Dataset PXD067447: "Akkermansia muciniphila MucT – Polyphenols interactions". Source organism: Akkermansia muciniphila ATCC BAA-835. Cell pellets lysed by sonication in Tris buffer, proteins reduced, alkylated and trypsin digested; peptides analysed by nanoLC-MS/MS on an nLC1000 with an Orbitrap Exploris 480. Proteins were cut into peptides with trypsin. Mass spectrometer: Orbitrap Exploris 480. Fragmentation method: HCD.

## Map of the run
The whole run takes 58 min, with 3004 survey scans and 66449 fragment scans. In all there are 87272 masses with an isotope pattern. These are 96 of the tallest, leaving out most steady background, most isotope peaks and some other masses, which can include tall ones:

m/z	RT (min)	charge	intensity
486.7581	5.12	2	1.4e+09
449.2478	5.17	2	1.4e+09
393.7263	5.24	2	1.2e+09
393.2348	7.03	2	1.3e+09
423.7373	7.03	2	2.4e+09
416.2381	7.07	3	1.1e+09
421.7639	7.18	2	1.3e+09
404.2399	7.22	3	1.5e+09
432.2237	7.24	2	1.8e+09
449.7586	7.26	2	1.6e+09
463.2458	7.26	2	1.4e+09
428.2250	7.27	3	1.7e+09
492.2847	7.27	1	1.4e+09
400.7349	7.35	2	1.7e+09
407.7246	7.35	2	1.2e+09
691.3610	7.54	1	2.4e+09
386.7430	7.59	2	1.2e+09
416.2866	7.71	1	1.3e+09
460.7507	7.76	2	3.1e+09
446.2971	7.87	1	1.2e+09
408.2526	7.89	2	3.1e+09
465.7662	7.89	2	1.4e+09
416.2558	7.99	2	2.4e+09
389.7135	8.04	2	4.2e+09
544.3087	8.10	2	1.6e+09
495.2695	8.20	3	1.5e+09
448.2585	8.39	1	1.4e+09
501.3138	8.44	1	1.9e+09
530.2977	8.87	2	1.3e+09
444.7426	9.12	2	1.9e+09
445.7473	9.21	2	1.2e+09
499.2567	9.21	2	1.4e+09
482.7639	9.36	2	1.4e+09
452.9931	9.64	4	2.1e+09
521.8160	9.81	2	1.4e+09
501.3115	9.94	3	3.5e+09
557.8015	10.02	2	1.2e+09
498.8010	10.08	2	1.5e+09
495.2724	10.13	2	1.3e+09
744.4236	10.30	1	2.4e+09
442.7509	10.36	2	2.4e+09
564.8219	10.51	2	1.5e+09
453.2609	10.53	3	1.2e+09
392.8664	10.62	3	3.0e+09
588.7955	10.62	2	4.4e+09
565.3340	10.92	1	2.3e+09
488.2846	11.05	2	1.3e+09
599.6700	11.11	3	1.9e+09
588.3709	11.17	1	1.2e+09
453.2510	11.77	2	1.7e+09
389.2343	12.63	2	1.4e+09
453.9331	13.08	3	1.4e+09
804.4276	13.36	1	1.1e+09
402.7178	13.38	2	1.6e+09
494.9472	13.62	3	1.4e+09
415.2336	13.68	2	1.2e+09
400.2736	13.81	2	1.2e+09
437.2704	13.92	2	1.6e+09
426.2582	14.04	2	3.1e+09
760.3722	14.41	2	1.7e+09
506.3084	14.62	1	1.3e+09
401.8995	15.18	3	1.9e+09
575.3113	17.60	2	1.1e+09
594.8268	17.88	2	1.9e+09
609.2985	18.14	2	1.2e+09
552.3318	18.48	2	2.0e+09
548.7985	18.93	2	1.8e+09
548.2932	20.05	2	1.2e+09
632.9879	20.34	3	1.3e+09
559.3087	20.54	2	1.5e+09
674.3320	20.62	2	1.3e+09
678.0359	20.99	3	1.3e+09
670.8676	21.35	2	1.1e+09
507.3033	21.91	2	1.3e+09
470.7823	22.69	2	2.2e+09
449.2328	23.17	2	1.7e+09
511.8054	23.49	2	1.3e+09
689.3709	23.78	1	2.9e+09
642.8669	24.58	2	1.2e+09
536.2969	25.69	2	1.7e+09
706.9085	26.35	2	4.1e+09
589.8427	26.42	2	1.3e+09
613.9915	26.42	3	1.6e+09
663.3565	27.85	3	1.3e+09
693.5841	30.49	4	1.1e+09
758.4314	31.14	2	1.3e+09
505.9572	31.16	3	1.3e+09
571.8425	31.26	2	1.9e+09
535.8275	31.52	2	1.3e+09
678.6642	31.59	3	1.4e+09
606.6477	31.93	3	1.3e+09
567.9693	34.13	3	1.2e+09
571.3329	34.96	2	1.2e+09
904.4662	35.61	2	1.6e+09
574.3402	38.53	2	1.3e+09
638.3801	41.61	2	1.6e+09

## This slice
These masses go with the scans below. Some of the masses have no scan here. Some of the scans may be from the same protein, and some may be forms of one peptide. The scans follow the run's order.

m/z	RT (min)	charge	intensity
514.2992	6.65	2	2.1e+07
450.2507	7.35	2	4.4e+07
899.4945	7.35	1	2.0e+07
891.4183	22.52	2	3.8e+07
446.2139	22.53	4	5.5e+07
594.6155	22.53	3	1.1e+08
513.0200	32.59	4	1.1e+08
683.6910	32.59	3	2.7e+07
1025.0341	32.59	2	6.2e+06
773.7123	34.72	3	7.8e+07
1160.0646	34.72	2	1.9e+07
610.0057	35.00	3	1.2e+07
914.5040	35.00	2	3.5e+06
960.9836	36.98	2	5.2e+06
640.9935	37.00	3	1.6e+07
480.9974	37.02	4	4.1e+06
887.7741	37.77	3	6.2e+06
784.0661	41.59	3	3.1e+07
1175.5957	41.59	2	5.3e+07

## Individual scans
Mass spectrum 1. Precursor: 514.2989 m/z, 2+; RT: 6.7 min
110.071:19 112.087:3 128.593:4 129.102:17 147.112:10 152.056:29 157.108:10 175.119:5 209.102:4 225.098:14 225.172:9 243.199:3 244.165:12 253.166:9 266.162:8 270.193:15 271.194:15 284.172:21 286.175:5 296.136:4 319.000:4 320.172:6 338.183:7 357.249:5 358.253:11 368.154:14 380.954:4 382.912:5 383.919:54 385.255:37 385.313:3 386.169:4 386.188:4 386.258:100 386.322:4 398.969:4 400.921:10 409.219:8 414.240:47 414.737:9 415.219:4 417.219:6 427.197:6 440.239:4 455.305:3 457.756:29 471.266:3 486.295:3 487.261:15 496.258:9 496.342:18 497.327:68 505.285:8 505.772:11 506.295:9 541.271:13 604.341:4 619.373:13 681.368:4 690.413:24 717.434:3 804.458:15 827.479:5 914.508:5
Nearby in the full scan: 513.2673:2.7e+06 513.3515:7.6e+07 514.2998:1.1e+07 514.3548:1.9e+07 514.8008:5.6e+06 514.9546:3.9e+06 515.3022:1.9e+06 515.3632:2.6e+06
Peaks accounted for: y1 +K at 147.112; y5 at 506.295; y6 +I at 619.373; y7 +A at 690.413; y8 +H at 827.479; y8++ at 414.240; y9 +S at 914.508; y9++ at 457.756; b3 +ISH at 338.183; b4 +A at 409.219; y1-H2O at 129.102; b3-H2O at 320.172; SHA internal at 296.136; H immonium at 110.071
Rank 1: ISHAISSGKK (99%)

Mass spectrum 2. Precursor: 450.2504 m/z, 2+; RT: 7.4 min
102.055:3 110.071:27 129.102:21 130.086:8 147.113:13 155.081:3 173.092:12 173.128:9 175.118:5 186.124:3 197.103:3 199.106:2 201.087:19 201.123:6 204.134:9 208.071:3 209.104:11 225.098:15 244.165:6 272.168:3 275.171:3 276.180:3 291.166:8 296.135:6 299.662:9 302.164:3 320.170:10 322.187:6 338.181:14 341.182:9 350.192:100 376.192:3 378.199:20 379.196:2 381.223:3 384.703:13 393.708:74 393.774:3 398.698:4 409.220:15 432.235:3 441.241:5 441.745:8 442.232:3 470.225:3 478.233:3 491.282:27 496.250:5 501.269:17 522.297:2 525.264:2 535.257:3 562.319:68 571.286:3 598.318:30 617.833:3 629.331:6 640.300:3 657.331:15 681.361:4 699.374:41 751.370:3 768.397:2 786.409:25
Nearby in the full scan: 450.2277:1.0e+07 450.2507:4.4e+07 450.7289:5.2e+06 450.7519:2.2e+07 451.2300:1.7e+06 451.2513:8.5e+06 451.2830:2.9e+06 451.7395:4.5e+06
Against scan 1, this peptide measures about 128.10 Da lighter. Recurring here: scan 1's b3, b4 and y1. Shifted by that mass, divided by the ion's charge: scan 1's y5 to 378.199 (y4 here), y6 to 491.282 (y5 here), y7 to 562.319 (y6 here), y8 to 699.374 (y7 here), y8++ to 350.192 (y7++ here).
Peaks accounted for: y1 +K at 147.113; y2 +G at 204.134; y3 +S at 291.166; y4 +S at 378.199; y5 +I at 491.282; y6 +A at 562.319; y7 +H at 699.374; y7++ at 350.192; y8 +S at 786.409; y8++ at 393.708; b2 +IS at 201.123; b3 +H at 338.181; b4 +A at 409.220; y1-H2O at 129.102; y1-NH3 at 130.086; y2-H2O at 186.124; y7-H2O at 681.361; y8-H2O at 768.397; y8-H2O++ at 384.703; b3-H2O at 320.170; a2 at 173.128; a4 at 381.223; precursor-H2O++ at 441.241; SH-CO internal at 197.103; HA internal at 209.104; SH internal at 225.098; SHA internal at 296.135; HAI internal at 322.187; H immonium at 110.071
Rank 1: ISHAISSGK (99%)

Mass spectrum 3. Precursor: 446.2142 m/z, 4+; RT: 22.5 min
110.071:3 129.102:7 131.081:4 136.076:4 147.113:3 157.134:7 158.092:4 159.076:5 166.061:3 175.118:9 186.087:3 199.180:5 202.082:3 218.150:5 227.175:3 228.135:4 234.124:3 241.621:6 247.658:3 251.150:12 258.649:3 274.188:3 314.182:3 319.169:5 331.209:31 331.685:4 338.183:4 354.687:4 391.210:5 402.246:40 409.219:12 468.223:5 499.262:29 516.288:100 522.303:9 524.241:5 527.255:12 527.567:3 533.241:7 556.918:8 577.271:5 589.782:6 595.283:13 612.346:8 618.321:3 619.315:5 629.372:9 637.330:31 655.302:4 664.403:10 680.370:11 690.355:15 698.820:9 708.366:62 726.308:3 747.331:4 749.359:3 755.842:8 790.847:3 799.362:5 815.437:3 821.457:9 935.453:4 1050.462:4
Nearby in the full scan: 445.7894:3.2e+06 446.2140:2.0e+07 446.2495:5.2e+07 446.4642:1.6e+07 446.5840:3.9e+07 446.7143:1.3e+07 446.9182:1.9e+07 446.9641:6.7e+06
Peaks accounted for: y1 +K at 147.113; y2 +A at 218.150; y5 +DRE at 618.321; y6 +M at 749.359; y7++ +W at 468.223; y8 +D at 1050.462; y9++ +K at 589.782; y10++ +M at 655.302; y11++ +S at 698.820; y12++ +N at 755.842; y13++ +S at 799.362; y13+++ at 533.241; y14+++ +A at 556.918; y1-H2O at 129.102; y12-NH3++ at 747.331; y13-NH3++ at 790.847; a2 at 157.134
Rank 1: IASNSMKDWMDREAK (90%)
Likely also present: IHSAIDALNAGVR (3+, m/z 446.25): y1 at 175.118; b2 at 251.150; y2 at 274.188; y3 at 331.209; b3 at 338.183; y4 at 402.246; b4 at 409.219; y5 at 516.288; b5 at 522.303; y6 at 629.372; b6 at 637.330; b7 at 708.366; y8 at 815.437

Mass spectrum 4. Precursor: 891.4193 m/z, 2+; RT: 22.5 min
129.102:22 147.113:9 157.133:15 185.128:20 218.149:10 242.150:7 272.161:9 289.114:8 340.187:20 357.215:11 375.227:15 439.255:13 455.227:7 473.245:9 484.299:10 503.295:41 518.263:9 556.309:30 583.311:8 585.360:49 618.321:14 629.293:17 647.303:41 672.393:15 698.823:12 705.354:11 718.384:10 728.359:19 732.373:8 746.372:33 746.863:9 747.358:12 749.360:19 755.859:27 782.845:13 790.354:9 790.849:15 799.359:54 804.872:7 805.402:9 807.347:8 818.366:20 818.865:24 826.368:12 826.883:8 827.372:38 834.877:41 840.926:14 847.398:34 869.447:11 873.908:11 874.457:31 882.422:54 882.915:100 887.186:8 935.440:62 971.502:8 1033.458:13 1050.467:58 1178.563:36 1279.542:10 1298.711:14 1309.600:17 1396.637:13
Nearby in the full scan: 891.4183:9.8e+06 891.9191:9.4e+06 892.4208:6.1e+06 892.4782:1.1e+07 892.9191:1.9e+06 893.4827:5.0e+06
The same neutral mass as scan 3, at another charge and at about the same time. The peaks in common include that scan's y1, y2, y5, y6, y8, y11++ and y13++.
Peaks accounted for: y1 +K at 147.113; y2 +A at 218.149; y4 +RE at 503.295; y5 +D at 618.321; y6 +M at 749.360; y7 +W at 935.440; y8 +D at 1050.467; y9 +K at 1178.563; y10 +M at 1309.600; y11 +S at 1396.637; y11++ at 698.823; y13++ +SN at 799.359; y14++ +A at 834.877; b2 +IA at 185.128; b3 +S at 272.161; b7 at 732.373; b8 +D at 847.398; b11 +WMD at 1279.542; b13++ +RE at 782.845; b14++ +A at 818.366; y1-H2O at 129.102; y13-H2O++ at 790.354; y13-NH3++ at 790.849; y14-NH3++ at 826.368; b5-H2O at 455.227; a2 at 157.133; precursor-H2O++ at 882.422; precursor-NH3++ at 882.915; SNS internal at 289.114; b14++ M+1 at 818.865
Rank 1: IASNSMKDWMDREAK (99%)

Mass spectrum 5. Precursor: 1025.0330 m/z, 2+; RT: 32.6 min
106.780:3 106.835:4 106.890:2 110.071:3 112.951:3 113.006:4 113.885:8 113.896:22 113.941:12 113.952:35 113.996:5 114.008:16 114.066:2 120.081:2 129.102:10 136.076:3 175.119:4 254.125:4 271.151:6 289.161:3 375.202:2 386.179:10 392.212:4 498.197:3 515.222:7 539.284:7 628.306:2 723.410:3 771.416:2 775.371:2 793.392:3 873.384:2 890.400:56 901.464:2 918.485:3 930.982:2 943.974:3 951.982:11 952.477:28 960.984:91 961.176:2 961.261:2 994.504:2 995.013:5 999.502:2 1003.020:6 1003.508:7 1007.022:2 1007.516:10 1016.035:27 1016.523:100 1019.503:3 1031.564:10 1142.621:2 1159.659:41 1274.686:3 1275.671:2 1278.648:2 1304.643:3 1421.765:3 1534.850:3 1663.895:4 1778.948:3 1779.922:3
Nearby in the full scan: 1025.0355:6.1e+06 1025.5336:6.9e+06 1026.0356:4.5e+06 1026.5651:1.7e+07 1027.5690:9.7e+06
Peaks accounted for: y6 at 771.416; y7 +F at 918.485; y8 +L at 1031.564; y9 +K at 1159.659; y10 +D at 1274.686; y11 +F at 1421.765; y12 +I at 1534.850; y13 +E at 1663.895; b2 +NR at 271.151; b3 +D at 386.179; b4 +E at 515.222; b5 +I at 628.306; b6 +F at 775.371; b7 +D at 890.400; b10 +KLF at 1278.648; b15++ at 951.982; y1-H2O at 129.102; y7-NH3 at 901.464; b2-NH3 at 254.125; b4-NH3 at 498.197; b7-NH3 at 873.384; precursor-H2O++ at 1016.035; precursor-NH3++ at 1016.523; F immonium at 120.081; Y immonium at 136.076
Rank 1: NRDEIFDKLFFTGYRK (99%)

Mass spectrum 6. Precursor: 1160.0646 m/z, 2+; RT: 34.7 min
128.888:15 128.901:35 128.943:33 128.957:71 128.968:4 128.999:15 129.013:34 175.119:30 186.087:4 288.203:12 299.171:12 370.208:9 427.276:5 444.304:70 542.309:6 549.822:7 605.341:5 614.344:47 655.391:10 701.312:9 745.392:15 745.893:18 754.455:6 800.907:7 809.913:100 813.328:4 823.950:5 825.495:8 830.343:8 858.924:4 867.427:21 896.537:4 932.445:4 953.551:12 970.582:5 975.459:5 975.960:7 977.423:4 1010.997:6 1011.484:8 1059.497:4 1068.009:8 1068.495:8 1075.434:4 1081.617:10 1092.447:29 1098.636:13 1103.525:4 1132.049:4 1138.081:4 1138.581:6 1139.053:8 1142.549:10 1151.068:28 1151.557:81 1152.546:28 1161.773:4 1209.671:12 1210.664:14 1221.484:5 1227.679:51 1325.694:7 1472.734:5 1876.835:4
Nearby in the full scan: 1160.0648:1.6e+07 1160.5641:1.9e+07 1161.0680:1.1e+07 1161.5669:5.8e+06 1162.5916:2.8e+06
Peaks accounted for: y1 +R at 175.119; y2 +L at 288.203; y3 +R at 444.304; y9 at 970.582; y10 +Q at 1098.636; y10++ at 549.822; y11 +E at 1227.679; y11++ at 614.344; y13++ +FD at 745.392; y14++ +E at 809.913; y15++ +D at 867.427; y17++ +SE at 975.459; y19++ +NA at 1068.009; y20++ +A at 1103.525; b3 +IAN at 299.171; b4 +A at 370.208; b7 +SED at 701.312; b9 +EF at 977.423; b10 +D at 1092.447; b11 +E at 1221.484; y3-NH3 at 427.276; y4-NH3 at 542.309; y5-NH3 at 655.391; y6-NH3 at 754.455; y7-NH3 at 825.495; y8-NH3 at 896.537; y9-NH3 at 953.551; y10-NH3 at 1081.617; y11-H2O at 1209.671; y11-NH3 at 1210.664; y11-H2O++ at 605.341; y14-H2O++ at 800.907; y19-NH3++ at 1059.497; b8-NH3 at 813.328; precursor-H2O++ at 1151.068; precursor-NH3++ at 1151.557; AN internal at 186.087; y13++ M+1 at 745.893; y17++ M+1 at 975.960
Rank 1: IANASEDEFDEQGAAVLDRLR (99%)

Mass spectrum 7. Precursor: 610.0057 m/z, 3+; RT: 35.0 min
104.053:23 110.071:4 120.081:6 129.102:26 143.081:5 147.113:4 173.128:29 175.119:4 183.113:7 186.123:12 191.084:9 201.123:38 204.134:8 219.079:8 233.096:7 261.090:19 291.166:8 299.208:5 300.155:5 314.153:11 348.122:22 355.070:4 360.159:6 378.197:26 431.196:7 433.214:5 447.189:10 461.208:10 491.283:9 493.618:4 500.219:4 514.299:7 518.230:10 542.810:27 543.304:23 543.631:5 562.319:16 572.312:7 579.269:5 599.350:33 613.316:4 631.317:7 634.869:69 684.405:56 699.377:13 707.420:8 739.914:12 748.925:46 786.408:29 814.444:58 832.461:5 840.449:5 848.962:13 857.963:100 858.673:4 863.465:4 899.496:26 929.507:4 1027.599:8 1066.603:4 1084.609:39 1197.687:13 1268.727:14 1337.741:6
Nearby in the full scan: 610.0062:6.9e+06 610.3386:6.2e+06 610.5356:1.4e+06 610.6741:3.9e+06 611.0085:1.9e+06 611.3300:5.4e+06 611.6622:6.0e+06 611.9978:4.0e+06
Against scan 2, this peptide measures about 928.51 Da heavier. Recurring here: scan 2's y1, y2, y3, y4, y5, y6, y7 and y8. Moved by the same mass, divided by the ion's charge: that scan's y7++ to 814.444 (y16++ here), y8++ to 857.963 (y17++ here).
Peaks accounted for: y1 +K at 147.113; y2 +G at 204.134; y3 +S at 291.166; y4 +S at 378.197; y5 +I at 491.283; y6 +A at 562.319; y7 +H at 699.377; y8 +S at 786.408; y9 +I at 899.496; y10 +K at 1027.599; y10++ at 514.299; y11 +G at 1084.609; y11++ at 542.810; y12 +L at 1197.687; y12++ at 599.350; y13 +A at 1268.727; y13++ at 634.869; y14++ +V at 684.405; y15++ +E at 748.925; y16++ +M at 814.444; y17++ +S at 857.963; y17+++ at 572.312; b2 +IS at 201.123; b4 +ME at 461.208; b6 +VA at 631.317; b9 +LGK at 929.507; y1-H2O at 129.102; y2-H2O at 186.123; y11-H2O at 1066.603; y15-H2O++ at 739.914; y17-H2O++ at 848.962; b2-H2O at 183.113; b3-H2O at 314.153; a2 at 173.128; a4 at 433.214; SM-CO internal at 191.084; SM internal at 219.079; ME-CO internal at 233.096; ME internal at 261.090; LGK internal at 299.208; EVA internal at 300.155; SME internal at 348.122; MEV internal at 360.159; MEVA internal at 431.196; SMEV internal at 447.189; M immonium at 104.053; H immonium at 110.071
Rank 1: ISMEVALGKISHAISSGK (99%)

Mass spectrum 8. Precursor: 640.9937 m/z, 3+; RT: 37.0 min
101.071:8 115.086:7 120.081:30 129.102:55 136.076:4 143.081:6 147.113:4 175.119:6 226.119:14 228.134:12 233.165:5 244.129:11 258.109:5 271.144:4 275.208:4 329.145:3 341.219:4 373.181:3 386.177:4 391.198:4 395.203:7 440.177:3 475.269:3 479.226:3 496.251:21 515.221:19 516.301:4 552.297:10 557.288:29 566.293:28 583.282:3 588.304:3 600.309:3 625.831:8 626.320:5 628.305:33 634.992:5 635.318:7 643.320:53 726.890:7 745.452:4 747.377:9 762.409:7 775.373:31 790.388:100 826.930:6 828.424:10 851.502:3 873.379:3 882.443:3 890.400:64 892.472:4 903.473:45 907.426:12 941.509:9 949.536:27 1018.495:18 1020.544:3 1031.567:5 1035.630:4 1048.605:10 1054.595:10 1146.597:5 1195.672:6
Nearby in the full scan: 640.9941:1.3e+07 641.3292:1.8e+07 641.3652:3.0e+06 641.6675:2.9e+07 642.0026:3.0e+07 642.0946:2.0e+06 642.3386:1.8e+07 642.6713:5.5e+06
Compared with scan 5, this peptide measures about 128.09 Da lighter. The peaks in common include that scan's b3, b4, b5, b6 and b7. Shifted by that mass: that scan's y6 to 643.320 (y5 here), y7 to 790.388 (y6 here), y8 to 903.473 (y7 here), y9 to 1031.567 (y8 here), y10 to 1146.597 (y9 here).
Peaks accounted for: y1 +R at 175.119; y3 +GY at 395.203; y4 +T at 496.251; y5 +F at 643.320; y6 +F at 790.388; y7 +L at 903.473; y8 +K at 1031.567; y9 +D at 1146.597; b3 +NRD at 386.177; b4 +E at 515.221; b5 +I at 628.305; b6 +F at 775.373; b7 +D at 890.400; b8 +K at 1018.495; b9++ +L at 566.293; y4-NH3 at 479.226; b7-NH3 at 873.379; b9-H2O++ at 557.288; a5 at 600.309; a6 at 747.377; precursor-H2O+++ at 634.992; precursor-NH3+++ at 635.318; DK internal at 244.129; FDK internal at 391.198; F immonium at 120.081; Y immonium at 136.076
Rank 1: NRDEIFDKLFFTGYR (99%)
Likely also present: VQIIGFGTFATK (2+, m/z 641.37): y1 at 147.113; b2 at 228.134; b3 at 341.219; y8 at 828.424; y9 at 941.509; y10 at 1054.595

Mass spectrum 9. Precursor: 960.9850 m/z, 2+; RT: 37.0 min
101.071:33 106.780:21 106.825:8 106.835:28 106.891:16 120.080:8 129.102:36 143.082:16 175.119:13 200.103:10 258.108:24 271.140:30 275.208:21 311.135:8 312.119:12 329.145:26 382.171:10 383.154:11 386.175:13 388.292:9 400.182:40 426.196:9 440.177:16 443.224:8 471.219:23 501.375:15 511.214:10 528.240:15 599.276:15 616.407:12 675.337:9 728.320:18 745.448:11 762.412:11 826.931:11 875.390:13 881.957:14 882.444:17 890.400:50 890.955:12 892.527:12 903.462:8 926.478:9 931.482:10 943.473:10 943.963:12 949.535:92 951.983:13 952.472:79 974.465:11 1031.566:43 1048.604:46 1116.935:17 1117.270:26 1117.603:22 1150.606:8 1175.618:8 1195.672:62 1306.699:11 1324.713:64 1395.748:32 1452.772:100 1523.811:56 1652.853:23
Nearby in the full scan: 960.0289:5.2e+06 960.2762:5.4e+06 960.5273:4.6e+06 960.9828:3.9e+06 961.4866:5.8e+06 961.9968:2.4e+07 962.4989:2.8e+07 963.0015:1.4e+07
The same neutral mass as scan 8, at another charge and at about the same time. Shared peaks include that scan's b3, b7, y1 and y8.
Peaks accounted for: y1 +R at 175.119; y8 at 1031.566; b3 +NRD at 386.175; b7 at 890.400; precursor-H2O++ at 951.983; precursor-NH3++ at 952.472; F immonium at 120.080
Rank 1: NRDEIFDKLFFTGYR (90%)

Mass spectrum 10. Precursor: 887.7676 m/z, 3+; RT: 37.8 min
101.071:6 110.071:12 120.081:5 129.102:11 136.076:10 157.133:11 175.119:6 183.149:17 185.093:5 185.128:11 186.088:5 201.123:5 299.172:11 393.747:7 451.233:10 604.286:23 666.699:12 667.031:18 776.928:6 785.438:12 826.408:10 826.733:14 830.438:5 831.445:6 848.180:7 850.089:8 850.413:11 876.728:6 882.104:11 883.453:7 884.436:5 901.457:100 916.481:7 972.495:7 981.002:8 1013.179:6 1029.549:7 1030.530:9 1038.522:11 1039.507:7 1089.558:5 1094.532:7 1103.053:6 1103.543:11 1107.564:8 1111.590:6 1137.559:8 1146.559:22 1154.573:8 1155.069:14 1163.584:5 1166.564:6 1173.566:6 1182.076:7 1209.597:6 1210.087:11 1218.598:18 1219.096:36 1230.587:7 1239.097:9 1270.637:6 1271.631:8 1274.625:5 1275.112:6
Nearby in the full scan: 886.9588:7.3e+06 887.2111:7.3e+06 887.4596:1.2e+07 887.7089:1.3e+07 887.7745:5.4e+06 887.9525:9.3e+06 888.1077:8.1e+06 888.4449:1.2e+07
Relative to scan 6, this peptide measures about 342.17 Da heavier. Shared peaks include scan 6's b3 and y1. Moved by the same mass, divided by the ion's charge: scan 6's y11++ to 785.438 (y13++ here), y13++ to 916.481 (y15++ here), y14++ to 981.002 (y16++ here), y15++ to 1038.522 (y17++ here), y17++ to 1146.559 (y19++ here).
Peaks accounted for: y1 +R at 175.119; y5++ at 393.747; y13++ at 785.438; y15++ +FD at 916.481; y16++ +E at 981.002; y17++ +D at 1038.522; y18++ +E at 1103.053; y19++ +S at 1146.559; y20++ +A at 1182.076; y21++ +N at 1239.097; y22++ +A at 1274.625; b2 +IA at 185.128; b3 +N at 299.172; y13-NH3++ at 776.928; y16-NH3++ at 972.495; y18-NH3++ at 1094.532; y19-H2O++ at 1137.559; y20-NH3++ at 1173.566; y21-NH3++ at 1230.587; a2 at 157.133; precursor-NH3+++ at 882.104; Q immonium at 101.071; F immonium at 120.081
Rank 1: IANASEDEFDEQGAAVLDRLRWR (90%)

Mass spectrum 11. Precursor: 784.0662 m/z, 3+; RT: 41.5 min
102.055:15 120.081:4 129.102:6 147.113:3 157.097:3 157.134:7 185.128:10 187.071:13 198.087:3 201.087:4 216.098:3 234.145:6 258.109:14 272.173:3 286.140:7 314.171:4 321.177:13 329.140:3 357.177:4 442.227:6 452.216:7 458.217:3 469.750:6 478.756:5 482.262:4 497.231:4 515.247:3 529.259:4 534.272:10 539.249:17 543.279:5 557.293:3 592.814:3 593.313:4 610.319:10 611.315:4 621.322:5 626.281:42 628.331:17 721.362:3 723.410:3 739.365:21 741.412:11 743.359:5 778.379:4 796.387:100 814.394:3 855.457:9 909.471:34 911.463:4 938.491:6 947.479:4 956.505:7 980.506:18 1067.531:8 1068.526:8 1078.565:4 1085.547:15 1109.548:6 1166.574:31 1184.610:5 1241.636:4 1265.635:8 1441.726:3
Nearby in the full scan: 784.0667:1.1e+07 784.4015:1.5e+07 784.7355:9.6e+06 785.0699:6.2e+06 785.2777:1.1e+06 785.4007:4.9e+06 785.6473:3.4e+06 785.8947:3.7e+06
Peaks accounted for: y1 +K at 147.113; y2 +S at 234.145; y3 +S at 321.177; y4 +M at 452.216; y5 +S at 539.249; y6 +S at 626.281; y7 +I at 739.365; y8 +G at 796.387; y9 +L at 909.471; y10 +A at 980.506; y11 +E at 1109.548; y12 +G at 1166.574; y13 +V at 1265.635; y18++ at 911.463; b2 +IA at 185.128; b3 +E at 314.171; b4 +Q at 442.227; b5 +S at 529.259; b6 +V at 628.331; b7 +L at 741.412; b8 +N at 855.457; b9 +T at 956.505; b10 +E at 1085.547; b11 +V at 1184.610; b12 +G at 1241.636; b14 +EA at 1441.726; y1-H2O at 129.102; b6-H2O at 610.319; b7-H2O at 723.410; b9-H2O at 938.491; b10-H2O at 1067.531; b10-NH3 at 1068.526; a2 at 157.134; VG internal at 157.097; GE internal at 187.071; QS-H2O internal at 198.087; AE internal at 201.087; QS internal at 216.098; EQ internal at 258.109; EVG internal at 286.140; VGEA internal at 357.177; E immonium at 102.055
Rank 1: IAEQSVLNTEVGEALGISSMSSK (99%)

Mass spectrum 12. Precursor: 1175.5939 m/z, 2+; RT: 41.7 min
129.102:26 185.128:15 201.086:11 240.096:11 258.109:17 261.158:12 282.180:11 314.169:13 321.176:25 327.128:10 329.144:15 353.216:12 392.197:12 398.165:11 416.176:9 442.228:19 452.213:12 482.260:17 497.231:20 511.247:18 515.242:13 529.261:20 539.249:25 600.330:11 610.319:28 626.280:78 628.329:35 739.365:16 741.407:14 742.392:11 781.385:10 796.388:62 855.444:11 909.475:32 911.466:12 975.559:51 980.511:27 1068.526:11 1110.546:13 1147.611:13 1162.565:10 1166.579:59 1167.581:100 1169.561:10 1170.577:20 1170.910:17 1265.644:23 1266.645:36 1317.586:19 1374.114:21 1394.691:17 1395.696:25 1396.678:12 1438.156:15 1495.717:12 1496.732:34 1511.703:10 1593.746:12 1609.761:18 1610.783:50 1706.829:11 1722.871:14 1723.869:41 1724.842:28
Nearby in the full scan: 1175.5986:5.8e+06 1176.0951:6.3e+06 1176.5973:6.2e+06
The same neutral mass as scan 11, in a different charge state and at about the same time. The peaks in common include scan 11's y6, y7, y8, y9, y10, y12, y13 and y18++.
Peaks accounted for: y3 +SSK at 321.176; y4 +M at 452.213; y5 +S at 539.249; y6 +S at 626.280; y7 +I at 739.365; y8 +G at 796.388; y9 +L at 909.475; y10 +A at 980.511; y12 +GE at 1166.579; y13 +V at 1265.644; y14 +E at 1394.691; y15 +T at 1495.717; y16 +N at 1609.761; y17 +L at 1722.871; y18++ +V at 911.466; b2 +IA at 185.128; b3 +E at 314.169; b4 +Q at 442.228; b5 +S at 529.261; b6 +V at 628.329; b7 +L at 741.407; b8 +N at 855.444; y1-H2O at 129.102; y22-NH3++ at 1110.546; b5-H2O at 511.247; b6-H2O at 610.319; b10-NH3 at 1068.526; b11-NH3 at 1167.581; a6 at 600.330; AE internal at 201.086; EQ-H2O internal at 240.096; EQ internal at 258.109; AEQ internal at 329.144; AEQS internal at 416.176; y14 M+1 at 1395.696
Rank 1: IAEQSVLNTEVGEALGISSMSSK (99%)

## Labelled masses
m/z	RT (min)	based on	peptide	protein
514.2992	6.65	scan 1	ISHAISSGKK	Uncharacterized protein (B2UNK8)
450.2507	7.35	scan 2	ISHAISSGK	Uncharacterized protein (B2UNK8)
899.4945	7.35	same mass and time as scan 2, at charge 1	ISHAISSGK	Uncharacterized protein (B2UNK8)
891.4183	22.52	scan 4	IASNSMKDWMDREAK	Uncharacterized protein (B2UNK8)
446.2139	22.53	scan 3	IASNSMKDWMDREAK	Uncharacterized protein (B2UNK8)
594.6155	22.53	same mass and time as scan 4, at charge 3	IASNSMKDWMDREAK	Uncharacterized protein (B2UNK8)
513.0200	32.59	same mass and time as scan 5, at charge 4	NRDEIFDKLFFTGYRK	Uncharacterized protein (B2UNK8)
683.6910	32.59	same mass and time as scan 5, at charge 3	NRDEIFDKLFFTGYRK	Uncharacterized protein (B2UNK8)
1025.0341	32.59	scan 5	NRDEIFDKLFFTGYRK	Uncharacterized protein (B2UNK8)
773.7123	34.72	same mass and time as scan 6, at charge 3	IANASEDEFDEQGAAVLDRLR	Uncharacterized protein (B2UNK8)
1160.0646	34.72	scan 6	IANASEDEFDEQGAAVLDRLR	Uncharacterized protein (B2UNK8)
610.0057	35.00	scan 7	ISMEVALGKISHAISSGK	Uncharacterized protein (B2UNK8)
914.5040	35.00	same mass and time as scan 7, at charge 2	ISMEVALGKISHAISSGK	Uncharacterized protein (B2UNK8)
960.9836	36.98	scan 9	NRDEIFDKLFFTGYR	Uncharacterized protein (B2UNK8)
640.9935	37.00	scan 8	NRDEIFDKLFFTGYR	Uncharacterized protein (B2UNK8)
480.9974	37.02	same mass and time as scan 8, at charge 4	NRDEIFDKLFFTGYR	Uncharacterized protein (B2UNK8)
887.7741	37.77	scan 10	IANASEDEFDEQGAAVLDRLRWR	Uncharacterized protein (B2UNK8)
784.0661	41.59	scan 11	IAEQSVLNTEVGEALGISSMSSK	Uncharacterized protein (B2UNK8)
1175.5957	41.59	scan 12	IAEQSVLNTEVGEALGISSMSSK	Uncharacterized protein (B2UNK8)

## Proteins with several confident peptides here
- Scans 1, 2, 3, 4, 5, 6, 7, 8, 9, 10, 11 and 12: 9 peptides of Uncharacterized protein (Amuc_1910, B2UNK8). These scans cover residues 96-110, 201-223, 231-246, 261-279 and 286-308 of its 426 residues.